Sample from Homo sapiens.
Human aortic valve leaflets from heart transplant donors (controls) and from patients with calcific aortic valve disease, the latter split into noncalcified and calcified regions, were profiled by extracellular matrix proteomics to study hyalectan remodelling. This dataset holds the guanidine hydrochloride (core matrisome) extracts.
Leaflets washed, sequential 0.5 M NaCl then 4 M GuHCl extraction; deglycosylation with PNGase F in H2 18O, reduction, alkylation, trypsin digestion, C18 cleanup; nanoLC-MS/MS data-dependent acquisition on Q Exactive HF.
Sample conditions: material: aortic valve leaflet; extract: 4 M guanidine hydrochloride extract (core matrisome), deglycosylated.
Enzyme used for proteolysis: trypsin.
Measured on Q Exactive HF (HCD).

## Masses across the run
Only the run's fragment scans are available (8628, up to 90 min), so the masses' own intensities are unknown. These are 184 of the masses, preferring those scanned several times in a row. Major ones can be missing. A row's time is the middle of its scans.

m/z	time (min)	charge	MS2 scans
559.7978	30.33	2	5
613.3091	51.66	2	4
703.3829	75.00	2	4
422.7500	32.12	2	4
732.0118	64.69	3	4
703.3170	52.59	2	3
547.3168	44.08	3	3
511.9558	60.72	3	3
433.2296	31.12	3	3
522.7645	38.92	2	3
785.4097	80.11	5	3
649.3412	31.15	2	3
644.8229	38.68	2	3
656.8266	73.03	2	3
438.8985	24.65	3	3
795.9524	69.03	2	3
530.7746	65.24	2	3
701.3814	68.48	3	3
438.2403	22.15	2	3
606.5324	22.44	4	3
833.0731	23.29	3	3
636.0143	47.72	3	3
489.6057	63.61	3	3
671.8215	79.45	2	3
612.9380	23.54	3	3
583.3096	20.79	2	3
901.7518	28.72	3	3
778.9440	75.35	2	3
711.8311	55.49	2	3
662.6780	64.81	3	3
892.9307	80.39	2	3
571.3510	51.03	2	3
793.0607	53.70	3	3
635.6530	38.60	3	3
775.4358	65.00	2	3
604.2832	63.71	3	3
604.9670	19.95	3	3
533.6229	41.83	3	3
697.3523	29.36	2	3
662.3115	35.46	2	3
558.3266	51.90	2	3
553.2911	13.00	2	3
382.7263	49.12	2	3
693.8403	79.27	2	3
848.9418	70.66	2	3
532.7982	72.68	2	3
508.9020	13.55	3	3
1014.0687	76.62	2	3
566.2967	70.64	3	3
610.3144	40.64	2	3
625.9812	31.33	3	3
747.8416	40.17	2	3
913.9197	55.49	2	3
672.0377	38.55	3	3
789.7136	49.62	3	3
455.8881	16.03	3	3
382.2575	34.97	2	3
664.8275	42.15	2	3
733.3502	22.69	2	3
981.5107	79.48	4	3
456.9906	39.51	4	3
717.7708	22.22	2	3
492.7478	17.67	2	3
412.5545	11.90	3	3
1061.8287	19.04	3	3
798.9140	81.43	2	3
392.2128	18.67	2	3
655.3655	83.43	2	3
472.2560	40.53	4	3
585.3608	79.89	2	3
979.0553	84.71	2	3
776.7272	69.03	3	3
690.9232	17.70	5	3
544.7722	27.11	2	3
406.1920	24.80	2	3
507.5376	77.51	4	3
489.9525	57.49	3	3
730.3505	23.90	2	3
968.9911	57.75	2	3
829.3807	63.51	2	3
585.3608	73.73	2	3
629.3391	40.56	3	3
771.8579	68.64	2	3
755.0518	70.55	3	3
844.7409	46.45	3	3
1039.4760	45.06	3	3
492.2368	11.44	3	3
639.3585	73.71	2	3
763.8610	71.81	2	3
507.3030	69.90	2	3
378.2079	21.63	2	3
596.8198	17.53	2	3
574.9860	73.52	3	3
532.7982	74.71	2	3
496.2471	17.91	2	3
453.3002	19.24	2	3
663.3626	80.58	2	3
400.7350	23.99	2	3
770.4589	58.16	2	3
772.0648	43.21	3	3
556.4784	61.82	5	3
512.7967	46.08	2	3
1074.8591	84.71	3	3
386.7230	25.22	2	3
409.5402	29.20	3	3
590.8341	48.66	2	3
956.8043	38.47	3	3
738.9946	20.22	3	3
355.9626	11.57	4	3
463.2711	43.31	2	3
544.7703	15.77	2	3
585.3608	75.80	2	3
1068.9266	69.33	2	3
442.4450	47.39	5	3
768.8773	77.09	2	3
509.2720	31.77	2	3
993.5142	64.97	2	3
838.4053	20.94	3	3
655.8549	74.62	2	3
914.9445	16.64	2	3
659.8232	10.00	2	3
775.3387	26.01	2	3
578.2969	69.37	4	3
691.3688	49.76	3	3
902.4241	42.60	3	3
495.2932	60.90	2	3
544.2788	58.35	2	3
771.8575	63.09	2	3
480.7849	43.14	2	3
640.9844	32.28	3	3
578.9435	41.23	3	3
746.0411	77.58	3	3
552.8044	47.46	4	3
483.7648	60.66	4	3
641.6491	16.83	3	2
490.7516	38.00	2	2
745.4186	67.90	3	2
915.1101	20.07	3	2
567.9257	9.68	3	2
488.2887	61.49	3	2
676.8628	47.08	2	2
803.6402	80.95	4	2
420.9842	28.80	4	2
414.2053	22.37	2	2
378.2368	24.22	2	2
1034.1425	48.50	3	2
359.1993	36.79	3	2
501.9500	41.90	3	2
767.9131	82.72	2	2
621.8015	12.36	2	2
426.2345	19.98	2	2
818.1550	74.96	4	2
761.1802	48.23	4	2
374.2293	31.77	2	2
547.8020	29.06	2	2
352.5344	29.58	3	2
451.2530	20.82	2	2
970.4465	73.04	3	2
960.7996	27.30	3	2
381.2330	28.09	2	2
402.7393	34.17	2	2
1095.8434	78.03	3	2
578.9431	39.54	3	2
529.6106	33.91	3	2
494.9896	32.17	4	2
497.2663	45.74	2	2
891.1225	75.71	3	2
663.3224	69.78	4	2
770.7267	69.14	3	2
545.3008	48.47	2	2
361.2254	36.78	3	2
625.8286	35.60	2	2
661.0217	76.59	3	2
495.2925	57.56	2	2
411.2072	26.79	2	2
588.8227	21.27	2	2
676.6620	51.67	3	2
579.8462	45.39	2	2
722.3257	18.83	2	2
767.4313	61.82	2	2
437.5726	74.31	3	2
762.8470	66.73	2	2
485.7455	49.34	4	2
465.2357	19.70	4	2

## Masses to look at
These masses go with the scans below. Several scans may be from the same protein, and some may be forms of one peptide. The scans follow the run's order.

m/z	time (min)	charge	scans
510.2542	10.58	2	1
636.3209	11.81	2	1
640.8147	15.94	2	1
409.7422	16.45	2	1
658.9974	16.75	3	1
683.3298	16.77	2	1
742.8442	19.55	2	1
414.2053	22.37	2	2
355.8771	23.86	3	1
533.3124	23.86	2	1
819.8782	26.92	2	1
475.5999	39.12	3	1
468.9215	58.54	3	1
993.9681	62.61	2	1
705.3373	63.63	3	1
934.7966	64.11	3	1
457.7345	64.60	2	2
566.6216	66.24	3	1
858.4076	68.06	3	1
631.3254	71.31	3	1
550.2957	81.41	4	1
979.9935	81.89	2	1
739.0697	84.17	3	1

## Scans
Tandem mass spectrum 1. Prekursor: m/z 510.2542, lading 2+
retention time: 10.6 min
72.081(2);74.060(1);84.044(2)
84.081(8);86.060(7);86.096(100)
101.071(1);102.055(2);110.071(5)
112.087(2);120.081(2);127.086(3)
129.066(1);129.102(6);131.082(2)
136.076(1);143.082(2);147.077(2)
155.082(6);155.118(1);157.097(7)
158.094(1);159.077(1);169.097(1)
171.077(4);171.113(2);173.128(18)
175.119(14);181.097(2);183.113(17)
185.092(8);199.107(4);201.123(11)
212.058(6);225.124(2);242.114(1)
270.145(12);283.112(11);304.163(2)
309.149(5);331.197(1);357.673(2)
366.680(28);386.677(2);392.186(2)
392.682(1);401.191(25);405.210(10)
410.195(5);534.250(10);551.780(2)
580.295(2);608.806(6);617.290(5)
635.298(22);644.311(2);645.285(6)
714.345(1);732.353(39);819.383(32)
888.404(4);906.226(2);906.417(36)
Call: ISSPTETER - confident, 99%
Protein: Protein S100-A11 (S100A11, P31949)
Annotation:
72.081(2) [?];74.060(1) [immonium T];84.044(2) [immonium E-H2O]
84.081(8) [?];86.060(7) [?];86.096(100) [immonium L/I]
101.071(1) [?];102.055(2) [immonium E];110.071(5) [?]
112.087(2) [immonium R-NH3];120.081(2) [?];127.086(3) [?]
129.066(1) [?];129.102(6) [?];131.082(2) [?]
136.076(1) [?];143.082(2) [?];147.077(2) [?]
155.082(6) [?];155.118(1) [?];157.097(7) [int(SP-CO)]
158.094(1) [y(1)-NH3];159.077(1) [?];169.097(1) [?]
171.077(4) [?];171.113(2) [int(PT-CO)];173.128(18) [a(2)]
175.119(14) [y(1)];181.097(2) [int(PT-H2O)];183.113(17) [b(2)-H2O]
185.092(8) [int(SP)];199.107(4) [int(PT)];201.123(11) [b(2)]
212.058(6) [?];225.124(2) [?];242.114(1) [?]
270.145(12) [b(3)-H2O];283.112(11) [?];304.163(2) [y(2)]
309.149(5) [y(5)-H2O^2];331.197(1) [?];357.673(2) [y(6)-H2O^2]
366.680(28) [y(6)^2];386.677(2) [?];392.186(2) [?]
392.682(1) [?];401.191(25) [y(7)-H2O^2];405.210(10) [y(3)]
410.195(5) [y(7)^2];534.250(10) [y(4)];551.780(2) [?]
580.295(2) [?];608.806(6) [?];617.290(5) [y(5)-H2O]
635.298(22) [y(5)];644.311(2) [?];645.285(6) [?]
714.345(1) [y(6)-H2O];732.353(39) [y(6)];819.383(32) [y(7)]
888.404(4) [y(8)-H2O];906.226(2) [?];906.417(36) [y(8)]

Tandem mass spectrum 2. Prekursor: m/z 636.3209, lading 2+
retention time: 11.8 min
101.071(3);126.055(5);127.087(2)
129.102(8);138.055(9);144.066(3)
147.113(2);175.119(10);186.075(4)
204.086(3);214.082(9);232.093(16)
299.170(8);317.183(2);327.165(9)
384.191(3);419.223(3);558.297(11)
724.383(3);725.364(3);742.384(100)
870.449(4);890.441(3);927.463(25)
Call: SGSLGQPSPSAQR - confident, 99%
Protein: Tensin-1 (TNS1, Q9HBL0)
Annotation:
101.071(3) [immonium Q];126.055(5) [?];127.087(2) [?]
129.102(8) [?];138.055(9) [?];144.066(3) [?]
147.113(2) [?];175.119(10) [y(1)];186.075(4) [?]
204.086(3) [?];214.082(9) [b(3)-H2O];232.093(16) [b(3)]
299.170(8) [int(LGQ)];317.183(2) [?];327.165(9) [b(4)-H2O]
384.191(3) [b(5)-H2O];419.223(3) [?];558.297(11) [y(5)]
724.383(3) [?];725.364(3) [y(7)-NH3];742.384(100) [y(7)]
870.449(4) [y(8)];890.441(3) [?];927.463(25) [y(9)]

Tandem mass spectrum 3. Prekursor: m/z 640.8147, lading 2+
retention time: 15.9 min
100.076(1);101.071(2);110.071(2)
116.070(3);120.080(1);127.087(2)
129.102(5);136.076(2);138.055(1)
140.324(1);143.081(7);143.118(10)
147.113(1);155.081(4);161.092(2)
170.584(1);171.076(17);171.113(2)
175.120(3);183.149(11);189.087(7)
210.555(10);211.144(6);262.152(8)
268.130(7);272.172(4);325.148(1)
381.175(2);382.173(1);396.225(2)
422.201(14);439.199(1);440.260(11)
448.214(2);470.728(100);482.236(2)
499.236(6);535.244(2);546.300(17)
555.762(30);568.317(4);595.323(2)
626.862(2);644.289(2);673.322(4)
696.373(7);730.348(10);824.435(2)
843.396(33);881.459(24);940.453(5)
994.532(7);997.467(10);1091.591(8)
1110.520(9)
Call: GLP(+15.99)GPP(+15.99)GPQGESR - fairly confident, 90%
Protein: Collagen alpha-1(XII) chain (COL12A1, Q99715)
Annotation:
100.076(1) [?];101.071(2) [immonium Q];110.071(2) [?]
116.070(3) [?];120.080(1) [?];127.087(2) [int(GP-CO)]
129.102(5) [?];136.076(2) [?];138.055(1) [?]
140.324(1) [?];143.081(7) [int(P(+15.99)G-CO)];143.118(10) [a(2)]
147.113(1) [?];155.081(4) [int(GP)];161.092(2) [?]
170.584(1) [?];171.076(17) [int(P(+15.99)G)];171.113(2) [b(2)]
175.120(3) [y(1)];183.149(11) [?];189.087(7) [?]
210.555(10) [?];211.144(6) [?];262.152(8) [y(2)]
268.130(7) [int(P(+15.99)GP)];272.172(4) [?];325.148(1) [?]
381.175(2) [int(P(+15.99)GPP(+15.99))];382.173(1) [?];396.225(2) [?]
422.201(14) [y(8)^2];439.199(1) [?];440.260(11) [?]
448.214(2) [y(4)];470.728(100) [y(9)^2];482.236(2) [?]
499.236(6) [y(10)^2];535.244(2) [?];546.300(17) [?]
555.762(30) [y(11)^2];568.317(4) [?];595.323(2) [?]
626.862(2) [?];644.289(2) [?];673.322(4) [y(6)]
696.373(7) [?];730.348(10) [y(7)];824.435(2) [?]
843.396(33) [y(8)];881.459(24) [?];940.453(5) [y(9)]
994.532(7) [?];997.467(10) [y(10)];1091.591(8) [?]
1110.520(9) [y(11)]

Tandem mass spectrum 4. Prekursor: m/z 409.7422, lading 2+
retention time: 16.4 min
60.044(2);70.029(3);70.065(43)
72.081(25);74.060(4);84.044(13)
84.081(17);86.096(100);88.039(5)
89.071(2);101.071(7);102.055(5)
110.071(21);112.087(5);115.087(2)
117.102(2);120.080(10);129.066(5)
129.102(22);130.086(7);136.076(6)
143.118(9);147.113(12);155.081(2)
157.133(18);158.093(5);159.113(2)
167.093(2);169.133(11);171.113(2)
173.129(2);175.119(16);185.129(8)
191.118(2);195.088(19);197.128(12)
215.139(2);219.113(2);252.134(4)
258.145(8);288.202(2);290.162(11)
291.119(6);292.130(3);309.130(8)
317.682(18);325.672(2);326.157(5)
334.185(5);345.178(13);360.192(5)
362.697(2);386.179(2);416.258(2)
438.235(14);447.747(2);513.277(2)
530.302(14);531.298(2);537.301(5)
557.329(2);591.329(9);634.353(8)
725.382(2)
Call: LAPVYQK - fairly confident, 90%
Protein: Transforming growth factor-beta-induced protein ig-h3 (TGFBI, Q15582)
Annotation:
60.044(2) [?];70.029(3) [?];70.065(43) [immonium P]
72.081(25) [immonium V];74.060(4) [?];84.044(13) [immonium Q-NH3]
84.081(17) [immonium K-NH3];86.096(100) [immonium L/I];88.039(5) [?]
89.071(2) [?];101.071(7) [immonium Q];102.055(5) [?]
110.071(21) [?];112.087(5) [?];115.087(2) [?]
117.102(2) [?];120.080(10) [?];129.066(5) [?]
129.102(22) [y(1)-H2O];130.086(7) [y(1)-NH3];136.076(6) [immonium Y]
143.118(9) [?];147.113(12) [y(1)];155.081(2) [?]
157.133(18) [a(2)];158.093(5) [?];159.113(2) [?]
167.093(2) [?];169.133(11) [int(PV-CO)];171.113(2) [?]
173.129(2) [?];175.119(16) [?];185.129(8) [b(2)]
191.118(2) [?];195.088(19) [?];197.128(12) [int(PV)]
215.139(2) [?];219.113(2) [?];252.134(4) [?]
258.145(8) [y(2)-NH3];288.202(2) [?];290.162(11) [?]
291.119(6) [?];292.130(3) [int(YQ)];309.130(8) [?]
317.682(18) [y(5)^2];325.672(2) [?];326.157(5) [?]
334.185(5) [?];345.178(13) [?];360.192(5) [int(PVY)]
362.697(2) [?];386.179(2) [?];416.258(2) [?]
438.235(14) [y(3)];447.747(2) [?];513.277(2) [?]
530.302(14) [?];531.298(2) [?];537.301(5) [y(4)]
557.329(2) [?];591.329(9) [?];634.353(8) [y(5)]
725.382(2) [?]

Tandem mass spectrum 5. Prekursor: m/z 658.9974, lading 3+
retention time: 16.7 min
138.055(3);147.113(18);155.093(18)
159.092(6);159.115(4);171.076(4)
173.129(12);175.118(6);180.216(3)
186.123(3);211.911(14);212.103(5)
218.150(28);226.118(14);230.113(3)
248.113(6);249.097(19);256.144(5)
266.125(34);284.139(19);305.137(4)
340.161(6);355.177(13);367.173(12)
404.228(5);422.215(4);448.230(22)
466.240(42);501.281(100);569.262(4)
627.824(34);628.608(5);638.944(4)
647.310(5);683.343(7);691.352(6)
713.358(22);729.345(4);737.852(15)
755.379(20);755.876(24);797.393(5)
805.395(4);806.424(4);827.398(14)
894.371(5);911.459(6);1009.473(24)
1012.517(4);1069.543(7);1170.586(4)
Call: HQTVPQNTGGKNPDPWAK - confident, 99%
Protein: Serotransferrin (TF, P02787)
Annotation:
138.055(3) [?];147.113(18) [y(1)];155.093(18) [?]
159.092(6) [immonium W];159.115(4) [?];171.076(4) [?]
173.129(12) [?];175.118(6) [?];180.216(3) [?]
186.123(3) [int(GK)];211.911(14) [?];212.103(5) [int(NP)]
218.150(28) [y(2)];226.118(14) [int(PQ)];230.113(3) [int(QT)]
248.113(6) [b(2)-H2O];249.097(19) [b(2)-NH3];256.144(5) [int(PW-CO)]
266.125(34) [b(2)];284.139(19) [int(PW)];305.137(4) [?]
340.161(6) [int(PQN)];355.177(13) [int(PWA)];367.173(12) [b(3)]
404.228(5) [y(3)];422.215(4) [?];448.230(22) [b(4)-H2O]
466.240(42) [b(4)];501.281(100) [y(4)];569.262(4) [?]
627.824(34) [?];628.608(5) [?];638.944(4) [?]
647.310(5) [?];683.343(7) [?];691.352(6) [b(6)]
713.358(22) [y(6)];729.345(4) [b(14)-NH3^2];737.852(15) [b(14)^2]
755.379(20) [y(14)^2];755.876(24) [y(14)^2+i];797.393(5) [?]
805.395(4) [b(7)];806.424(4) [?];827.398(14) [y(7)]
894.371(5) [?];911.459(6) [?];1009.473(24) [?]
1012.517(4) [y(9)];1069.543(7) [y(10)];1170.586(4) [y(11)]

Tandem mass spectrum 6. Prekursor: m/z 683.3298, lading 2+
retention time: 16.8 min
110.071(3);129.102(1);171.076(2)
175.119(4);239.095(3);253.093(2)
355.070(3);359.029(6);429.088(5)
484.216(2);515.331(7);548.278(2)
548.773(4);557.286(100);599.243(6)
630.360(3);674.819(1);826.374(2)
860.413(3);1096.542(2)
Call: HDPRDDDLNLR - confident, 99%
Protein: Collagen alpha-2(VI) chain (COL6A2, P12110)
Annotation:
110.071(3) [immonium H];129.102(1) [?];171.076(2) [?]
175.119(4) [y(1)];239.095(3) [?];253.093(2) [b(2)]
355.070(3) [?];359.029(6) [?];429.088(5) [?]
484.216(2) [int(DPRD)];515.331(7) [y(4)];548.278(2) [y(9)-H2O^2]
548.773(4) [y(9)-NH3^2];557.286(100) [y(9)^2];599.243(6) [int(PRDDD)]
630.360(3) [y(5)];674.819(1) [precursor-NH3^2];826.374(2) [?]
860.413(3) [y(7)];1096.542(2) [y(9)-NH3]

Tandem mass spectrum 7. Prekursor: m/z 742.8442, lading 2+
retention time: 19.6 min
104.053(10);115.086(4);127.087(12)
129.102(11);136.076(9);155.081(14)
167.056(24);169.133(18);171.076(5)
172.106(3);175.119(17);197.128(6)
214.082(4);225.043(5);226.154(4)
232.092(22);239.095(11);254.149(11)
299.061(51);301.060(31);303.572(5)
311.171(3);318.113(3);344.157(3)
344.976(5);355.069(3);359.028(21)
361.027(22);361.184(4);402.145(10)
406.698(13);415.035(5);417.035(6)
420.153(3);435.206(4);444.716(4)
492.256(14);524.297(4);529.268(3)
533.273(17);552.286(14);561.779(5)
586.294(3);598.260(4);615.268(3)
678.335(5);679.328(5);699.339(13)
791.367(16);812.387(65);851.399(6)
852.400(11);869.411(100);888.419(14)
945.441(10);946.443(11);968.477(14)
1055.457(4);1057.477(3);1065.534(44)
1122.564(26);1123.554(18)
Call: SGSMGPVGP(+15.99)P(+15.99)GPAGER - fairly confident, 90%
Protein: Collagen alpha-1(XVI) chain (COL16A1, Q07092)
Annotation:
104.053(10) [immonium M];115.086(4) [?];127.087(12) [int(GP-CO)]
129.102(11) [?];136.076(9) [?];155.081(14) [int(GP)]
167.056(24) [?];169.133(18) [int(PV-CO)];171.076(5) [int(GP(+15.99))]
172.106(3) [?];175.119(17) [y(1)];197.128(6) [int(PV)]
214.082(4) [b(3)-H2O];225.043(5) [?];226.154(4) [?]
232.092(22) [b(3)];239.095(11) [?];254.149(11) [int(GPV)]
299.061(51) [?];301.060(31) [?];303.572(5) [?]
311.171(3) [int(GPVG)];318.113(3) [?];344.157(3) [y(3)-NH3]
344.976(5) [?];355.069(3) [?];359.028(21) [?]
361.027(22) [?];361.184(4) [y(3)];402.145(10) [b(5)-H2O]
406.698(13) [y(8)^2];415.035(5) [?];417.035(6) [?]
420.153(3) [b(5)];435.206(4) [y(9)^2];444.716(4) [?]
492.256(14) [?];524.297(4) [?];529.268(3) [y(5)]
533.273(17) [y(11)^2];552.286(14) [?];561.779(5) [y(12)^2]
586.294(3) [y(6)];598.260(4) [b(7)-H2O];615.268(3) [?]
678.335(5) [?];679.328(5) [?];699.339(13) [y(7)]
791.367(16) [?];812.387(65) [y(8)];851.399(6) [y(9)-H2O]
852.400(11) [?];869.411(100) [y(9)];888.419(14) [?]
945.441(10) [?];946.443(11) [?];968.477(14) [y(10)]
1055.457(4) [?];1057.477(3) [?];1065.534(44) [y(11)]
1122.564(26) [y(12)];1123.554(18) [?]

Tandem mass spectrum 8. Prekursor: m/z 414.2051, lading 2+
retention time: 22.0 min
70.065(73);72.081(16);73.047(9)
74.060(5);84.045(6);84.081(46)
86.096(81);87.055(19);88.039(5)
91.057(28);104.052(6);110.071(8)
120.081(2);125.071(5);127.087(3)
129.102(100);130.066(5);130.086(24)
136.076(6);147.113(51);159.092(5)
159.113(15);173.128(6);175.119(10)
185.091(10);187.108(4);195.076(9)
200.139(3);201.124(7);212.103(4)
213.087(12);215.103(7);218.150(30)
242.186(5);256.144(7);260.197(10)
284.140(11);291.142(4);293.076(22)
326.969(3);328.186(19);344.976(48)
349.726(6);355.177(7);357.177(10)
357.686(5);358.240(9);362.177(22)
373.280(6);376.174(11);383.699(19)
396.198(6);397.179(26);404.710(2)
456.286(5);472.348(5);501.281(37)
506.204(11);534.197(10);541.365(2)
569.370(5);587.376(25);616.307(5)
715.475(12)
Relative to scan 5, this peptide measures about 1147.57 Da lighter. The peaks in common include that scan's y(1), y(2) and y(4).
Call: NPDPWAK - confident, 98%
Protein: Serotransferrin (TF, P02787)
Annotation:
70.065(73) [immonium P];72.081(16) [?];73.047(9) [?]
74.060(5) [?];84.045(6) [?];84.081(46) [immonium K-NH3]
86.096(81) [?];87.055(19) [a(1)];88.039(5) [immonium D]
91.057(28) [?];104.052(6) [?];110.071(8) [?]
120.081(2) [?];125.071(5) [?];127.087(3) [?]
129.102(100) [y(1)-H2O];130.066(5) [?];130.086(24) [y(1)-NH3]
136.076(6) [?];147.113(51) [y(1)];159.092(5) [immonium W]
159.113(15) [?];173.128(6) [?];175.119(10) [?]
185.091(10) [?];187.108(4) [?];195.076(9) [b(2)-NH3]
200.139(3) [y(2)-H2O];201.124(7) [y(2)-NH3];212.103(4) [b(2)]
213.087(12) [?];215.103(7) [?];218.150(30) [y(2)]
242.186(5) [?];256.144(7) [?];260.197(10) [?]
284.140(11) [?];291.142(4) [?];293.076(22) [?]
326.969(3) [?];328.186(19) [?];344.976(48) [?]
349.726(6) [?];355.177(7) [int(PWA)];357.177(10) [?]
357.686(5) [?];358.240(9) [?];362.177(22) [?]
373.280(6) [?];376.174(11) [?];383.699(19) [?]
396.198(6) [?];397.179(26) [?];404.710(2) [?]
456.286(5) [?];472.348(5) [?];501.281(37) [y(4)]
506.204(11) [?];534.197(10) [?];541.365(2) [?]
569.370(5) [?];587.376(25) [?];616.307(5) [y(5)]
715.475(12) [?]

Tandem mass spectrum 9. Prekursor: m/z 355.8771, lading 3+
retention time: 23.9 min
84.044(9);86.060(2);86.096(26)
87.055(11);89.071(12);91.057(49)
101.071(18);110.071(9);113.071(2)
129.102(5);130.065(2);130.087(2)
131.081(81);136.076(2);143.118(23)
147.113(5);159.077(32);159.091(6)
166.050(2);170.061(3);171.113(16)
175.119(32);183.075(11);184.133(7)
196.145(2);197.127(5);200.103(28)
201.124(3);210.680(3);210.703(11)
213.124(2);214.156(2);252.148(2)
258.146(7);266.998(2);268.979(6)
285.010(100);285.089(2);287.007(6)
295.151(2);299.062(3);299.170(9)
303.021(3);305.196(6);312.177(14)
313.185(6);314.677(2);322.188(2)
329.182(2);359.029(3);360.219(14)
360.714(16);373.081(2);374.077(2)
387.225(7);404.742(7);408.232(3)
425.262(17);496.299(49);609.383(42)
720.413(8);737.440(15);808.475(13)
Call: SAVAQIALHR - confident, 99%
Protein: Semaphorin-3B (SEMA3B, Q13214)
Annotation:
84.044(9) [immonium Q-NH3];86.060(2) [?];86.096(26) [immonium L/I]
87.055(11) [?];89.071(12) [?];91.057(49) [?]
101.071(18) [immonium Q];110.071(9) [immonium H];113.071(2) [?]
129.102(5) [?];130.065(2) [?];130.087(2) [?]
131.081(81) [a(2)];136.076(2) [?];143.118(23) [int(AV-CO)]
147.113(5) [?];159.077(32) [b(2)];159.091(6) [?]
166.050(2) [?];170.061(3) [?];171.113(16) [int(AV)]
175.119(32) [y(1)];183.075(11) [?];184.133(7) [?]
196.145(2) [?];197.127(5) [?];200.103(28) [int(AQ)]
201.124(3) [?];210.680(3) [?];210.703(11) [?]
213.124(2) [?];214.156(2) [?];252.148(2) [?]
258.146(7) [b(3)];266.998(2) [?];268.979(6) [?]
285.010(100) [?];285.089(2) [?];287.007(6) [?]
295.151(2) [y(2)-NH3];299.062(3) [?];299.170(9) [int(VAQ)]
303.021(3) [?];305.196(6) [y(5)^2];312.177(14) [y(2)]
313.185(6) [int(AQI)];314.677(2) [?];322.188(2) [int(ALH)]
329.182(2) [b(4)];359.029(3) [?];360.219(14) [?]
360.714(16) [y(6)-NH3^2];373.081(2) [?];374.077(2) [?]
387.225(7) [?];404.742(7) [y(7)^2];408.232(3) [y(3)-NH3]
425.262(17) [y(3)];496.299(49) [y(4)];609.383(42) [y(5)]
720.413(8) [y(6)-NH3];737.440(15) [y(6)];808.475(13) [y(7)]

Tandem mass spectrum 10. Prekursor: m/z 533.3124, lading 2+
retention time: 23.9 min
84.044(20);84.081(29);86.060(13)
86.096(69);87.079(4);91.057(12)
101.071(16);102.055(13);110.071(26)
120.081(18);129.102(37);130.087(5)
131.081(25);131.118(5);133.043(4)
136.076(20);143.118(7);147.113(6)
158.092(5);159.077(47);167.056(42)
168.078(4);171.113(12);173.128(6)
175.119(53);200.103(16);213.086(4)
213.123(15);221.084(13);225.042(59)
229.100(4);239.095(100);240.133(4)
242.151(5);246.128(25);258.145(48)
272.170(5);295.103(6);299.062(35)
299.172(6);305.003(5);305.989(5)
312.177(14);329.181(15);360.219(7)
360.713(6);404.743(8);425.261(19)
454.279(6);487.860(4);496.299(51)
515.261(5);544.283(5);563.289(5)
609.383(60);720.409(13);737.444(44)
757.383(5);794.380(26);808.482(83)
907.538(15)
The same neutral mass as scan 9, in a different charge state and at about the same time. The peaks in common include that scan's y(1), y(2), y(3), y(4), y(5), y(6), y(7) and y(7)^2.
Call: SAVAQIALHR - confident, 99%
Protein: Semaphorin-3B (SEMA3B, Q13214)
Annotation:
84.044(20) [immonium Q-NH3];84.081(29) [?];86.060(13) [?]
86.096(69) [immonium L/I];87.079(4) [?];91.057(12) [?]
101.071(16) [immonium Q];102.055(13) [?];110.071(26) [immonium H]
120.081(18) [?];129.102(37) [?];130.087(5) [?]
131.081(25) [a(2)];131.118(5) [?];133.043(4) [?]
136.076(20) [?];143.118(7) [int(AV-CO)];147.113(6) [?]
158.092(5) [y(1)-NH3];159.077(47) [b(2)];167.056(42) [?]
168.078(4) [?];171.113(12) [int(AV)];173.128(6) [?]
175.119(53) [y(1)];200.103(16) [int(AQ)];213.086(4) [?]
213.123(15) [?];221.084(13) [?];225.042(59) [?]
229.100(4) [?];239.095(100) [?];240.133(4) [b(3)-H2O]
242.151(5) [int(QI)];246.128(25) [?];258.145(48) [b(3)]
272.170(5) [?];295.103(6) [?];299.062(35) [?]
299.172(6) [int(VAQ)];305.003(5) [?];305.989(5) [?]
312.177(14) [y(2)];329.181(15) [b(4)];360.219(7) [?]
360.713(6) [y(6)-NH3^2];404.743(8) [y(7)^2];425.261(19) [y(3)]
454.279(6) [y(8)^2];487.860(4) [?];496.299(51) [y(4)]
515.261(5) [?];544.283(5) [?];563.289(5) [?]
609.383(60) [y(5)];720.409(13) [y(6)-NH3];737.444(44) [y(6)]
757.383(5) [?];794.380(26) [?];808.482(83) [y(7)]
907.538(15) [y(8)]

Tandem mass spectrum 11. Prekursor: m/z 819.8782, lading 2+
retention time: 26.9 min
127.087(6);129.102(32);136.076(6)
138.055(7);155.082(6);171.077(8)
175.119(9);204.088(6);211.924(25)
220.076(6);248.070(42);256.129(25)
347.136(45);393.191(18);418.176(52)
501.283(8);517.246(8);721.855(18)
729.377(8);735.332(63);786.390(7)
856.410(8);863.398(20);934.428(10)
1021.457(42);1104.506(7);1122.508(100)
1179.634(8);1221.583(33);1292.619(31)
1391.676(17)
Call: SC(+57.02)VAVTSAQPQN(+0.98)MSR with an M+2 precursor - tentative, 45%; or SC(+57.02)VAVTSAQ(+0.98)PQNMSR with an M+2 precursor - doubtful, 5%; or anything else - tentative, 50%
Protein: Plexin-B2 (PLXNB2, O15031), if the peptide is right
Annotation (best match):
127.087(6) [?];129.102(32) [?];136.076(6) [?]
138.055(7) [?];155.082(6) [?];171.077(8) [?]
175.119(9) [y(1)];204.088(6) [?];211.924(25) [?]
220.076(6) [a(2)];248.070(42) [b(2)];256.129(25) [?]
347.136(45) [b(3)];393.191(18) [y(3)];418.176(52) [b(4)]
501.283(8) [?];517.246(8) [b(5)];721.855(18) [?]
729.377(8) [?];735.332(63) [?];786.390(7) [?]
856.410(8) [?];863.398(20) [?];934.428(10) [?]
1021.457(42) [?];1104.506(7) [?];1122.508(100) [?]
1179.634(8) [?];1221.583(33) [?];1292.619(31) [?]
1391.676(17) [?]

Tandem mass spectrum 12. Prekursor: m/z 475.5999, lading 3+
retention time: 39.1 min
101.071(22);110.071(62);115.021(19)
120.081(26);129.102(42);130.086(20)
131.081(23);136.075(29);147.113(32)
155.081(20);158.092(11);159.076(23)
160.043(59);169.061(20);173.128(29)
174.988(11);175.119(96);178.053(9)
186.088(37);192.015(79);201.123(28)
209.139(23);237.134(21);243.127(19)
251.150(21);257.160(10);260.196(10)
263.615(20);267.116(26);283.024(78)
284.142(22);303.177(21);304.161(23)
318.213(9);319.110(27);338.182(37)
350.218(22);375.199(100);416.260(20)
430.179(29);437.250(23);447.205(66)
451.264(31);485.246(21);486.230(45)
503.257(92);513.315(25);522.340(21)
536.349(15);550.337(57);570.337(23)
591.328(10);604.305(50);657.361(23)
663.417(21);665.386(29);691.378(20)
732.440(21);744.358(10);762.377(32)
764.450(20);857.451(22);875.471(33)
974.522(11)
Call: LSLHVLSATQAER - confident, 99%
Protein: Semaphorin-3B (SEMA3B, Q13214)
Annotation:
101.071(22) [immonium Q];110.071(62) [immonium H];115.021(19) [?]
120.081(26) [?];129.102(42) [?];130.086(20) [?]
131.081(23) [int(SA-CO)];136.075(29) [?];147.113(32) [?]
155.081(20) [?];158.092(11) [y(1)-NH3];159.076(23) [int(SA)]
160.043(59) [?];169.061(20) [?];173.128(29) [a(2)]
174.988(11) [?];175.119(96) [y(1)];178.053(9) [?]
186.088(37) [?];192.015(79) [?];201.123(28) [b(2)]
209.139(23) [int(HV-CO)];237.134(21) [int(HV)];243.127(19) [y(4)-H2O^2]
251.150(21) [int(LH)];257.160(10) [?];260.196(10) [?]
263.615(20) [?];267.116(26) [?];283.024(78) [?]
284.142(22) [?];303.177(21) [?];304.161(23) [y(2)]
318.213(9) [?];319.110(27) [?];338.182(37) [int(SLH)]
350.218(22) [int(LHV)];375.199(100) [y(3)];416.260(20) [?]
430.179(29) [?];437.250(23) [int(SLHV)];447.205(66) [?]
451.264(31) [b(4)];485.246(21) [y(4)-H2O];486.230(45) [y(4)-NH3]
503.257(92) [y(4)];513.315(25) [?];522.340(21) [a(5)]
536.349(15) [?];550.337(57) [b(5)];570.337(23) [?]
591.328(10) [?];604.305(50) [y(5)];657.361(23) [?]
663.417(21) [b(6)];665.386(29) [?];691.378(20) [?]
732.440(21) [b(7)-H2O];744.358(10) [y(7)-H2O];762.377(32) [y(7)]
764.450(20) [?];857.451(22) [y(8)-H2O];875.471(33) [y(8)]
974.522(11) [y(9)]

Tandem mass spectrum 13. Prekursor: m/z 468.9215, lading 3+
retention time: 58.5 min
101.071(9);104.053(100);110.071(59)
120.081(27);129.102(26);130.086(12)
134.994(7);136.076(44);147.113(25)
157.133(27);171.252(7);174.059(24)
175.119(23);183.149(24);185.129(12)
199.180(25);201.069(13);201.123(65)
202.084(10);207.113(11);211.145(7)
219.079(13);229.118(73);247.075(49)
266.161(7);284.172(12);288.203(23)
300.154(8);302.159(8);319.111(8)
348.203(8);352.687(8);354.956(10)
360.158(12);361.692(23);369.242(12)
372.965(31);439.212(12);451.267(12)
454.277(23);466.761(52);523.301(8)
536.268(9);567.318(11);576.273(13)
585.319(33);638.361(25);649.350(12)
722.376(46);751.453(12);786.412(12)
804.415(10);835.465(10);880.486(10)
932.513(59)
Call: MDLLPLHMGLHK - confident, 99%
Protein: Protein-glutamine gamma-glutamyltransferase 2 (TGM2, P21980)
Annotation:
101.071(9) [?];104.053(100) [immonium M];110.071(59) [immonium H]
120.081(27) [?];129.102(26) [y(1)-H2O];130.086(12) [y(1)-NH3]
134.994(7) [?];136.076(44) [?];147.113(25) [y(1)]
157.133(27) [?];171.252(7) [?];174.059(24) [?]
175.119(23) [?];183.149(24) [int(LP-CO)];185.129(12) [?]
199.180(25) [?];201.069(13) [?];201.123(65) [int(DL-CO)]
202.084(10) [?];207.113(11) [?];211.145(7) [int(LP)]
219.079(13) [a(2)];229.118(73) [int(DL)];247.075(49) [b(2)]
266.161(7) [y(2)-H2O];284.172(12) [y(2)];288.203(23) [?]
300.154(8) [?];302.159(8) [?];319.111(8) [?]
348.203(8) [int(PLH)];352.687(8) [?];354.956(10) [?]
360.158(12) [b(3)];361.692(23) [y(6)^2];369.242(12) [?]
372.965(31) [?];439.212(12) [int(LHMG)];451.267(12) [?]
454.277(23) [y(4)];466.761(52) [y(8)^2];523.301(8) [y(9)^2]
536.268(9) [int(PLHMG)];567.318(11) [?];576.273(13) [?]
585.319(33) [y(5)];638.361(25) [?];649.350(12) [int(PLHMGL)]
722.376(46) [y(6)];751.453(12) [?];786.412(12) [?]
804.415(10) [?];835.465(10) [y(7)];880.486(10) [?]
932.513(59) [y(8)]

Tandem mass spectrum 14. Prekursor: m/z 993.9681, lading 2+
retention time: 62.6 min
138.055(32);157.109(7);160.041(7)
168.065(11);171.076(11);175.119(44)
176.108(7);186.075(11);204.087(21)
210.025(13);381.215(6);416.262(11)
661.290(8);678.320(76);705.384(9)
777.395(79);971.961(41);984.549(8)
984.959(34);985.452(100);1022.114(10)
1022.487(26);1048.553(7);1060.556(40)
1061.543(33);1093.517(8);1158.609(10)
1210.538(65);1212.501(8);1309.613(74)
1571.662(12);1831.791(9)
Call: RGTFTDC(+57.02)ALAN(+0.98)MTEQIR with an M+2 precursor - leaning, 80%; or anything else - doubtful, 20%
Protein: Collagen alpha-2(VI) chain (COL6A2, P12110), if the peptide is right
Annotation:
138.055(32) [?];157.109(7) [y(1)-H2O];160.041(7) [?]
168.065(11) [?];171.076(11) [?];175.119(44) [y(1)]
176.108(7) [?];186.075(11) [?];204.087(21) [?]
210.025(13) [?];381.215(6) [?];416.262(11) [y(3)]
661.290(8) [b(6)-NH3];678.320(76) [b(6)];705.384(9) [?]
777.395(79) [y(6)];971.961(41) [?];984.549(8) [?]
984.959(34) [?];985.452(100) [?];1022.114(10) [?]
1022.487(26) [b(9)];1048.553(7) [?];1060.556(40) [?]
1061.543(33) [?];1093.517(8) [b(10)];1158.609(10) [?]
1210.538(65) [?];1212.501(8) [?];1309.613(74) [?]
1571.662(12) [?];1831.791(9) [?]

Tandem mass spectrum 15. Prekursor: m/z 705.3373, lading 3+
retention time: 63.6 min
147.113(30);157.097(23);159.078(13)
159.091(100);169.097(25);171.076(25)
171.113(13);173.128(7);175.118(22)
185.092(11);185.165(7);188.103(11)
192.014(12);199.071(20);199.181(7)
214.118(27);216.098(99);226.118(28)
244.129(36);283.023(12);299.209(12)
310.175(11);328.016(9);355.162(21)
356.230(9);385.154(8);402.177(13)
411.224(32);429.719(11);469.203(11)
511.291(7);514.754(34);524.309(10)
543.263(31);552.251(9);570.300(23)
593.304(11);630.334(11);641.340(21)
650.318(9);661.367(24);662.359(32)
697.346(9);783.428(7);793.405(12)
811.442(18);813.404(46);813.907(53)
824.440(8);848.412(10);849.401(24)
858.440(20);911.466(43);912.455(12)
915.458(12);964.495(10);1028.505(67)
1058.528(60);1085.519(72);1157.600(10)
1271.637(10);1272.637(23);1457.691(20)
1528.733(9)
Call: TNWSPAGENVFSYHITYK - confident, 99%
Protein: Collagen alpha-1(XII) chain (COL12A1, Q99715)
Annotation:
147.113(30) [y(1)];157.097(23) [int(SP-CO)];159.078(13) [?]
159.091(100) [immonium W];169.097(25) [int(PA)];171.076(25) [?]
171.113(13) [?];173.128(7) [?];175.118(22) [?]
185.092(11) [int(SP)];185.165(7) [?];188.103(11) [a(2)]
192.014(12) [?];199.071(20) [b(2)-NH3];199.181(7) [?]
214.118(27) [int(NV)];216.098(99) [b(2)];226.118(28) [int(PAG)]
244.129(36) [?];283.023(12) [?];299.209(12) [?]
310.175(11) [y(2)];328.016(9) [?];355.162(21) [int(PAGE)]
356.230(9) [?];385.154(8) [b(3)-NH3];402.177(13) [b(3)]
411.224(32) [y(3)];429.719(11) [?];469.203(11) [int(PAGEN)]
511.291(7) [?];514.754(34) [?];524.309(10) [y(4)]
543.263(31) [?];552.251(9) [?];570.300(23) [y(9)-H2O^2]
593.304(11) [?];630.334(11) [?];641.340(21) [?]
650.318(9) [?];661.367(24) [y(5)];662.359(32) [?]
697.346(9) [?];783.428(7) [?];793.405(12) [?]
811.442(18) [?];813.404(46) [y(14)^2];813.907(53) [y(14)^2+i]
824.440(8) [y(6)];848.412(10) [y(15)-NH3^2];849.401(24) [?]
858.440(20) [?];911.466(43) [y(7)];912.455(12) [?]
915.458(12) [?];964.495(10) [?];1028.505(67) [?]
1058.528(60) [y(8)];1085.519(72) [?];1157.600(10) [y(9)]
1271.637(10) [y(10)];1272.637(23) [?];1457.691(20) [y(12)]
1528.733(9) [y(13)]

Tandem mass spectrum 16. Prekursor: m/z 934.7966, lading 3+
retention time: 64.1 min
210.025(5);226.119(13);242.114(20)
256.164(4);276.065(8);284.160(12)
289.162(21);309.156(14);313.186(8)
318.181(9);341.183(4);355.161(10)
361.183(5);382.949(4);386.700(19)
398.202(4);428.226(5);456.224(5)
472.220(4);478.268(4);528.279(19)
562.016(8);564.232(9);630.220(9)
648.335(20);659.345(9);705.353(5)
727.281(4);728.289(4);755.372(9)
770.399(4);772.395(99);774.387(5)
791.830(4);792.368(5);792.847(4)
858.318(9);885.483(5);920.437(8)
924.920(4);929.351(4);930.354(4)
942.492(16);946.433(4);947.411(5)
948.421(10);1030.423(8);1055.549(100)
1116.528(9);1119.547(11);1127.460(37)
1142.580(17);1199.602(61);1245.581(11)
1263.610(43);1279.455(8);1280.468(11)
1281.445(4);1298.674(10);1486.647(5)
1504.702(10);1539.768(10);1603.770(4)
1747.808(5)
Call: GSP(+15.99)GPP(+15.99)GPIGPP(+15.99)GFP(+15.99)GAVGSP(+15.99)GLP(+15.99)GLQGER - doubtful, 20%; or GSPGP(+15.99)P(+15.99)GPIGPP(+15.99)GFP(+15.99)GAVGSP(+15.99)GLP(+15.99)GLQGER - doubtful, 5%; or anything else - leaning, 75%
These differ only in where the modification sits.
Protein: Collagen alpha-1(XVI) chain (COL16A1, Q07092), if the peptide is right
Annotation (best match):
210.025(5) [?];226.119(13) [?];242.114(20) [int(P(+15.99)GA)]
256.164(4) [?];276.065(8) [?];284.160(12) [int(P(+15.99)GL)]
289.162(21) [?];309.156(14) [?];313.186(8) [?]
318.181(9) [?];341.183(4) [int(P(+15.99)GAV)];355.161(10) [int(SP(+15.99)GP)]
361.183(5) [y(3)];382.949(4) [?];386.700(19) [y(7)^2]
398.202(4) [int(P(+15.99)GAVG)];428.226(5) [?];456.224(5) [?]
472.220(4) [y(4)-NH3];478.268(4) [int(PP(+15.99)GPI)];528.279(19) [y(10)^2]
562.016(8) [?];564.232(9) [b(7)-H2O];630.220(9) [?]
648.335(20) [?];659.345(9) [y(6)];705.353(5) [y(15)-NH3^2]
727.281(4) [?];728.289(4) [?];755.372(9) [y(7)-NH3]
770.399(4) [y(16)^2];772.395(99) [y(7)];774.387(5) [b(9)-H2O]
791.830(4) [?];792.368(5) [?];792.847(4) [?]
858.318(9) [?];885.483(5) [y(8)];920.437(8) [y(19)-NH3^2]
924.920(4) [?];929.351(4) [?];930.354(4) [?]
942.492(16) [y(9)];946.433(4) [?];947.411(5) [?]
948.421(10) [?];1030.423(8) [?];1055.549(100) [y(10)]
1116.528(9) [b(13)];1119.547(11) [?];1127.460(37) [?]
1142.580(17) [y(11)];1199.602(61) [y(12)];1245.581(11) [b(14)-H2O]
1263.610(43) [b(14)];1279.455(8) [?];1280.468(11) [?]
1281.445(4) [?];1298.674(10) [y(13)];1486.647(5) [?]
1504.702(10) [b(17)];1539.768(10) [y(16)];1603.770(4) [b(18)]
1747.808(5) [b(20)]

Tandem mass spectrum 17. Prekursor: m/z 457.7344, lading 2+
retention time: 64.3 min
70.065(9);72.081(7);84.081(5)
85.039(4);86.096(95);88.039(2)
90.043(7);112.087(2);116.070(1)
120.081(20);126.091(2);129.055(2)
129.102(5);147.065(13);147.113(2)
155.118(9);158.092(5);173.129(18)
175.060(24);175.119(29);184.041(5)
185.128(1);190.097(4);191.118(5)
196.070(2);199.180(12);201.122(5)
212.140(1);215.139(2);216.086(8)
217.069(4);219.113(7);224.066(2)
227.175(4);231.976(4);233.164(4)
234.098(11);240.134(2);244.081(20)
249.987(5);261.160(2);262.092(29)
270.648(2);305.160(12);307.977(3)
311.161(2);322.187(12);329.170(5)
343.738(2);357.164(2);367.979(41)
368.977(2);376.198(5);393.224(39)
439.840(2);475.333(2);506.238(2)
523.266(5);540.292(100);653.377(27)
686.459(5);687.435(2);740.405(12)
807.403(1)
Call: unidentified

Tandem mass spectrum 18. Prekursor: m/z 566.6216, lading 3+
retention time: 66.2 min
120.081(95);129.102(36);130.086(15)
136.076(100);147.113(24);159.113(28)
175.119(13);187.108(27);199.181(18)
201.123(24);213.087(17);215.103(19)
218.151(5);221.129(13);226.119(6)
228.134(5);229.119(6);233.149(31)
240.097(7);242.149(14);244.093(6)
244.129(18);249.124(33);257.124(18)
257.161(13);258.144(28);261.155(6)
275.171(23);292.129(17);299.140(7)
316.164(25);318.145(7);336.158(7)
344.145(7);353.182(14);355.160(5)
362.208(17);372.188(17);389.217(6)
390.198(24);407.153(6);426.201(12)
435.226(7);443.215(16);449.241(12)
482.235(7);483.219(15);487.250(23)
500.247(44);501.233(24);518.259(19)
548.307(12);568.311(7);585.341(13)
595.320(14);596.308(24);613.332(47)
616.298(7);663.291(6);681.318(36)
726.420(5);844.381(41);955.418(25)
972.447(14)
Call: SGVQQLIQYYQDQK - confident, 99%
Protein: Apolipoprotein F (APOF, Q13790)
Annotation:
120.081(95) [?];129.102(36) [y(1)-H2O];130.086(15) [y(1)-NH3]
136.076(100) [immonium Y];147.113(24) [y(1)];159.113(28) [?]
175.119(13) [?];187.108(27) [?];199.181(18) [?]
201.123(24) [?];213.087(17) [?];215.103(19) [?]
218.151(5) [?];221.129(13) [?];226.119(6) [b(3)-H2O]
228.134(5) [int(VQ)];229.119(6) [?];233.149(31) [?]
240.097(7) [?];242.149(14) [int(QL)];244.093(6) [int(QD)]
244.129(18) [b(3)];249.124(33) [?];257.124(18) [int(QQ)]
257.161(13) [y(2)-H2O];258.144(28) [y(2)-NH3];261.155(6) [?]
275.171(23) [y(2)];292.129(17) [int(QY)];299.140(7) [?]
316.164(25) [?];318.145(7) [?];336.158(7) [?]
344.145(7) [?];353.182(14) [?];355.160(5) [b(4)-NH3]
362.208(17) [?];372.188(17) [b(4)];389.217(6) [?]
390.198(24) [y(3)];407.153(6) [int(YQD)];426.201(12) [?]
435.226(7) [?];443.215(16) [?];449.241(12) [?]
482.235(7) [b(5)-H2O];483.219(15) [b(5)-NH3];487.250(23) [?]
500.247(44) [b(5)];501.233(24) [y(4)-NH3];518.259(19) [y(4)]
548.307(12) [?];568.311(7) [?];585.341(13) [?]
595.320(14) [b(6)-H2O];596.308(24) [b(6)-NH3];613.332(47) [b(6)]
616.298(7) [?];663.291(6) [?];681.318(36) [y(5)]
726.420(5) [b(7)];844.381(41) [y(6)];955.418(25) [y(7)-NH3]
972.447(14) [y(7)]

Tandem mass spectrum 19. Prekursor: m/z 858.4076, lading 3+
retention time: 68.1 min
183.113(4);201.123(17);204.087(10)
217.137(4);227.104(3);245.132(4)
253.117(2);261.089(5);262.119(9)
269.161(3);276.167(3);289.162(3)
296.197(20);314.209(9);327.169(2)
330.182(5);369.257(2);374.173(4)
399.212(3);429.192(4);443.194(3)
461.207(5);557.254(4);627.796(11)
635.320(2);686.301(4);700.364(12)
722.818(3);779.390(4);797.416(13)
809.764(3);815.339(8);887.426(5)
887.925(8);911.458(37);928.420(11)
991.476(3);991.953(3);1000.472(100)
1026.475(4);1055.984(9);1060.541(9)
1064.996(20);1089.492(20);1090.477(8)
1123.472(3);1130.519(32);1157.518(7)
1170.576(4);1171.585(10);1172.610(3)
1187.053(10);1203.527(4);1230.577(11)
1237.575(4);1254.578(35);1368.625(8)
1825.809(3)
Call: LSLMEPESEFRDIDNPPAEVER - confident, 99%
Protein: Perilipin-1 (PLIN1, O60240)
Annotation:
183.113(4) [b(2)-H2O];201.123(17) [b(2)];204.087(10) [?]
217.137(4) [int(LM-CO)];227.104(3) [int(EP)];245.132(4) [int(LM)]
253.117(2) [?];261.089(5) [int(ME)];262.119(9) [?]
269.161(3) [?];276.167(3) [?];289.162(3) [?]
296.197(20) [b(3)-H2O];314.209(9) [b(3)];327.169(2) [?]
330.182(5) [?];369.257(2) [?];374.173(4) [int(LME)]
399.212(3) [y(7)^2];429.192(4) [?];443.194(3) [?]
461.207(5) [int(SLME)];557.254(4) [?];627.796(11) [y(11)^2]
635.320(2) [?];686.301(4) [?];700.364(12) [y(6)]
722.818(3) [?];779.390(4) [y(13)^2];797.416(13) [y(7)]
809.764(3) [?];815.339(8) [?];887.426(5) [b(8)]
887.925(8) [?];911.458(37) [y(8)];928.420(11) [b(16)-H2O^2]
991.476(3) [y(17)-H2O^2];991.953(3) [y(17)-NH3^2];1000.472(100) [y(17)^2]
1026.475(4) [y(9)];1055.984(9) [y(18)-H2O^2];1060.541(9) [?]
1064.996(20) [y(18)^2];1089.492(20) [?];1090.477(8) [?]
1123.472(3) [?];1130.519(32) [y(19)^2];1157.518(7) [?]
1170.576(4) [?];1171.585(10) [?];1172.610(3) [?]
1187.053(10) [y(20)^2];1203.527(4) [?];1230.577(11) [y(21)^2]
1237.575(4) [y(11)-NH3];1254.578(35) [y(11)];1368.625(8) [?]
1825.809(3) [?]

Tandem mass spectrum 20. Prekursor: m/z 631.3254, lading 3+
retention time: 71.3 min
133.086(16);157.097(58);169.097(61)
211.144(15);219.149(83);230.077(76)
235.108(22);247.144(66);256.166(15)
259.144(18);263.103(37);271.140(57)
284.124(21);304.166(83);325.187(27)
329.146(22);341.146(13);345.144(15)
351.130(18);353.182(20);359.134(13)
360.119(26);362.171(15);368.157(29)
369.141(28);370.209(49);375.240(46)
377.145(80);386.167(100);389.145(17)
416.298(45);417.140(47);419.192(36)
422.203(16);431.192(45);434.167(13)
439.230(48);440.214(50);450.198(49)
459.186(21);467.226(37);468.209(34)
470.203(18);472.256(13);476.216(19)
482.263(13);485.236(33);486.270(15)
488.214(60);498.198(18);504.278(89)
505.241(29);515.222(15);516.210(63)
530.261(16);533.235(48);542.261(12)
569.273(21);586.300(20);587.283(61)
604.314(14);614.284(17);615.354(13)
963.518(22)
Call: ITQTAEGLDPENYLSIK - tentative, 60%; or anything else - tentative, 40%
Protein: Nidogen-2 (NID2, Q14112), if the peptide is right
Annotation:
133.086(16) [?];157.097(58) [?];169.097(61) [?]
211.144(15) [?];219.149(83) [?];230.077(76) [?]
235.108(22) [?];247.144(66) [?];256.166(15) [?]
259.144(18) [?];263.103(37) [?];271.140(57) [?]
284.124(21) [?];304.166(83) [?];325.187(27) [b(3)-H2O]
329.146(22) [?];341.146(13) [?];345.144(15) [?]
351.130(18) [?];353.182(20) [?];359.134(13) [?]
360.119(26) [?];362.171(15) [?];368.157(29) [?]
369.141(28) [?];370.209(49) [?];375.240(46) [?]
377.145(80) [?];386.167(100) [?];389.145(17) [?]
416.298(45) [?];417.140(47) [?];419.192(36) [?]
422.203(16) [?];431.192(45) [?];434.167(13) [?]
439.230(48) [?];440.214(50) [?];450.198(49) [?]
459.186(21) [?];467.226(37) [?];468.209(34) [?]
470.203(18) [?];472.256(13) [?];476.216(19) [?]
482.263(13) [y(8)^2];485.236(33) [?];486.270(15) [?]
488.214(60) [?];498.198(18) [?];504.278(89) [?]
505.241(29) [?];515.222(15) [?];516.210(63) [?]
530.261(16) [?];533.235(48) [?];542.261(12) [?]
569.273(21) [?];586.300(20) [?];587.283(61) [?]
604.314(14) [?];614.284(17) [?];615.354(13) [?]
963.518(22) [y(8)]

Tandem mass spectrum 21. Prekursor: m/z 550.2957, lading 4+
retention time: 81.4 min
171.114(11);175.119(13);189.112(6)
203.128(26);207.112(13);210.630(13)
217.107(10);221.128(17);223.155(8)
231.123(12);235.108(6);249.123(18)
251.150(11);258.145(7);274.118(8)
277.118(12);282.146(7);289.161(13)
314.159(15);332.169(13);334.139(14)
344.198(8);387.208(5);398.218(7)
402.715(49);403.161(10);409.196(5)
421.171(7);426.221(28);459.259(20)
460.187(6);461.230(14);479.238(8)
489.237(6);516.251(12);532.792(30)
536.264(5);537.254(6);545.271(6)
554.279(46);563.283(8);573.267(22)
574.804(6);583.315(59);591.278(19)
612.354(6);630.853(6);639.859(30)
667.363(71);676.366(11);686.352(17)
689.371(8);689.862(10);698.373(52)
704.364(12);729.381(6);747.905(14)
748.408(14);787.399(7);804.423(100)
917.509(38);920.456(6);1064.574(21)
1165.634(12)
Call: no peptide assigned

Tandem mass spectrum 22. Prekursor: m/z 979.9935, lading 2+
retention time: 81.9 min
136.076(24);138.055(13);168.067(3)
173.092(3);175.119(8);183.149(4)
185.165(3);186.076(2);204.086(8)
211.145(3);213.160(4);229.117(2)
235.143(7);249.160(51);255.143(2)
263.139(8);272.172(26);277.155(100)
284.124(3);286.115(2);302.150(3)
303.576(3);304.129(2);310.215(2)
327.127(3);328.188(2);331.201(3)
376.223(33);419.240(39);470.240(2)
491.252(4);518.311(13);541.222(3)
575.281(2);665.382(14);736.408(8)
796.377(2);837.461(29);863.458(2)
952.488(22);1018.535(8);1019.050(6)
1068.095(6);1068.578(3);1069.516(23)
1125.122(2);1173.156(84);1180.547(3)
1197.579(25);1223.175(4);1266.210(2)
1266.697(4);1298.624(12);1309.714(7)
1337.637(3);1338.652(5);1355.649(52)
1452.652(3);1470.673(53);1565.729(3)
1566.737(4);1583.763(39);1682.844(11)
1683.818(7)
Call: IYVLDGTQN(+0.98)DTAFVFPR with an M+2 precursor - leaning, 75%; or IYVLDGTQ(+0.98)NDTAFVFPR with an M+2 precursor - doubtful, 10%; or anything else - doubtful, 15%
Protein: Olfactomedin-like protein 3 (OLFML3, Q9NRN5)
Annotation (best match):
136.076(24) [immonium Y];138.055(13) [?];168.067(3) [?]
173.092(3) [int(TA)];175.119(8) [y(1)];183.149(4) [?]
185.165(3) [int(VL-CO)];186.076(2) [?];204.086(8) [?]
211.145(3) [?];213.160(4) [int(VL)];229.117(2) [int(LD)]
235.143(7) [int(YV-CO)];249.160(51) [a(2)];255.143(2) [y(2)-NH3]
263.139(8) [int(YV)];272.172(26) [y(2)];277.155(100) [b(2)]
284.124(3) [?];286.115(2) [?];302.150(3) [?]
303.576(3) [?];304.129(2) [?];310.215(2) [?]
327.127(3) [?];328.188(2) [int(VLD)];331.201(3) [?]
376.223(33) [b(3)];419.240(39) [y(3)];470.240(2) [?]
491.252(4) [int(YVLD)];518.311(13) [y(4)];541.222(3) [?]
575.281(2) [?];665.382(14) [y(5)];736.408(8) [y(6)]
796.377(2) [?];837.461(29) [y(7)];863.458(2) [?]
952.488(22) [y(8)];1018.535(8) [?];1019.050(6) [?]
1068.095(6) [?];1068.578(3) [?];1069.516(23) [?]
1125.122(2) [?];1173.156(84) [?];1180.547(3) [?]
1197.579(25) [?];1223.175(4) [?];1266.210(2) [?]
1266.697(4) [?];1298.624(12) [?];1309.714(7) [?]
1337.637(3) [?];1338.652(5) [?];1355.649(52) [?]
1452.652(3) [?];1470.673(53) [?];1565.729(3) [?]
1566.737(4) [?];1583.763(39) [?];1682.844(11) [?]
1683.818(7) [?]

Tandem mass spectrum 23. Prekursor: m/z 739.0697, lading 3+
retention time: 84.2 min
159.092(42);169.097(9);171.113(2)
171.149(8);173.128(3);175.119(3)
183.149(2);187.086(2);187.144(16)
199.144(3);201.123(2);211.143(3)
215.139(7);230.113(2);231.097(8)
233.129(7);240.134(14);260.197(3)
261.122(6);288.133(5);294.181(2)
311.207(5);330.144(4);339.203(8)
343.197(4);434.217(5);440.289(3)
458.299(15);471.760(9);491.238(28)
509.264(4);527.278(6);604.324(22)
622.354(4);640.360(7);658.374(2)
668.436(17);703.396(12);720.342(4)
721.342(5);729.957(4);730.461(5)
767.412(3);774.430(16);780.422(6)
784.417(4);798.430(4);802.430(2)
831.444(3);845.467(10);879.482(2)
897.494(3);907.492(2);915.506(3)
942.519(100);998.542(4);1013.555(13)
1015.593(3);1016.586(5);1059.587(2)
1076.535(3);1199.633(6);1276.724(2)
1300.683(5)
Call: TLQTTISAVTWAPAAVLGMAGR - confident, 99%
Protein: Perilipin-1 (PLIN1, O60240)
Annotation:
159.092(42) [immonium W];169.097(9) [int(AP)];171.113(2) [int(AV)]
171.149(8) [?];173.128(3) [int(IS-CO)];175.119(3) [y(1)]
183.149(2) [?];187.086(2) [?];187.144(16) [a(2)]
199.144(3) [?];201.123(2) [int(IS)];211.143(3) [?]
215.139(7) [b(2)];230.113(2) [int(QT)];231.097(8) [?]
233.129(7) [?];240.134(14) [int(APA)];260.197(3) [?]
261.122(6) [?];288.133(5) [int(TW)];294.181(2) [?]
311.207(5) [?];330.144(4) [?];339.203(8) [int(PAAV)]
343.197(4) [b(3)];434.217(5) [y(4)];440.289(3) [?]
458.299(15) [?];471.760(9) [y(10)^2];491.238(28) [y(5)]
509.264(4) [?];527.278(6) [b(5)-H2O];604.324(22) [y(6)]
622.354(4) [?];640.360(7) [b(6)-H2O];658.374(2) [b(6)]
668.436(17) [?];703.396(12) [y(7)];720.342(4) [?]
721.342(5) [?];729.957(4) [?];730.461(5) [?]
767.412(3) [?];774.430(16) [y(8)];780.422(6) [?]
784.417(4) [?];798.430(4) [b(8)-H2O];802.430(2) [?]
831.444(3) [?];845.467(10) [y(9)];879.482(2) [?]
897.494(3) [?];907.492(2) [?];915.506(3) [b(9)]
942.519(100) [y(10)];998.542(4) [b(10)-H2O];1013.555(13) [y(11)]
1015.593(3) [?];1016.586(5) [?];1059.587(2) [?]
1076.535(3) [?];1199.633(6) [y(12)];1276.724(2) [?]
1300.683(5) [y(13)]

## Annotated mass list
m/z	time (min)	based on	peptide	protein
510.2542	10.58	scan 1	ISSPTETER	S100A11
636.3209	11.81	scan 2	SGSLGQPSPSAQR	TNS1
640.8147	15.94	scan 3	GLP(+15.99)GPP(+15.99)GPQGESR	COL12A1
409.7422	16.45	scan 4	LAPVYQK	TGFBI
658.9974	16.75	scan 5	HQTVPQNTGGKNPDPWAK	TF
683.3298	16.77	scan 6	HDPRDDDLNLR	COL6A2
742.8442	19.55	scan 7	SGSMGPVGP(+15.99)P(+15.99)GPAGER	COL16A1
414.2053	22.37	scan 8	NPDPWAK	TF
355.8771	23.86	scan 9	SAVAQIALHR	SEMA3B
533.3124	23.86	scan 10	SAVAQIALHR	SEMA3B
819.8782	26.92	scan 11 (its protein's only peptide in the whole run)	SC(+57.02)VAVTSAQPQN(+0.98)MSR with an M+2 precursor (only a guess)	PLXNB2, if the peptide is right (rests on one peptide)
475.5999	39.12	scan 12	LSLHVLSATQAER	SEMA3B
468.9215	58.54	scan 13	MDLLPLHMGLHK	TGM2
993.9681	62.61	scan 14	RGTFTDC(+57.02)ALAN(+0.98)MTEQIR with an M+2 precursor (uncertain)	COL6A2, if the peptide is right
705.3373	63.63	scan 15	TNWSPAGENVFSYHITYK	COL12A1
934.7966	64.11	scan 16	GSP(+15.99)GPP(+15.99)GPIGPP(+15.99)GFP(+15.99)GAVGSP(+15.99)GLP(+15.99)GLQGER (only a guess)	COL16A1, if the peptide is right
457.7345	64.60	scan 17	no label	-
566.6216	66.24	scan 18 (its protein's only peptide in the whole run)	SGVQQLIQYYQDQK	APOF (rests on one peptide)
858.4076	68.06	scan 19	LSLMEPESEFRDIDNPPAEVER	PLIN1
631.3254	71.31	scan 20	ITQTAEGLDPENYLSIK (uncertain)	NID2, if the peptide is right
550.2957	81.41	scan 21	no label	-
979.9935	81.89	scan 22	IYVLDGTQN(+0.98)DTAFVFPR with an M+2 precursor (uncertain)	OLFML3
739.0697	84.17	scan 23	TLQTTISAVTWAPAAVLGMAGR	PLIN1

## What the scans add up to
- Scans 3 and 15: 2 peptides of Collagen alpha-1(XII) chain (COL12A1, Q99715). These scans cover residues 650-667 and 2998-3010 of its 3063 residues.
- Scans 5 and 8: 2 peptides of Serotransferrin (TF, P02787). These scans cover residues 554-571 of its 698 residues.
- Scans 9, 10 and 12: 2 peptides of Semaphorin-3B (SEMA3B, Q13214). These scans cover residues 506-515 and 658-670 of its 749 residues.
- Scans 19 and 23: 2 peptides of Perilipin-1 (PLIN1, O60240). These scans cover residues 342-363 and 407-428 of its 522 residues.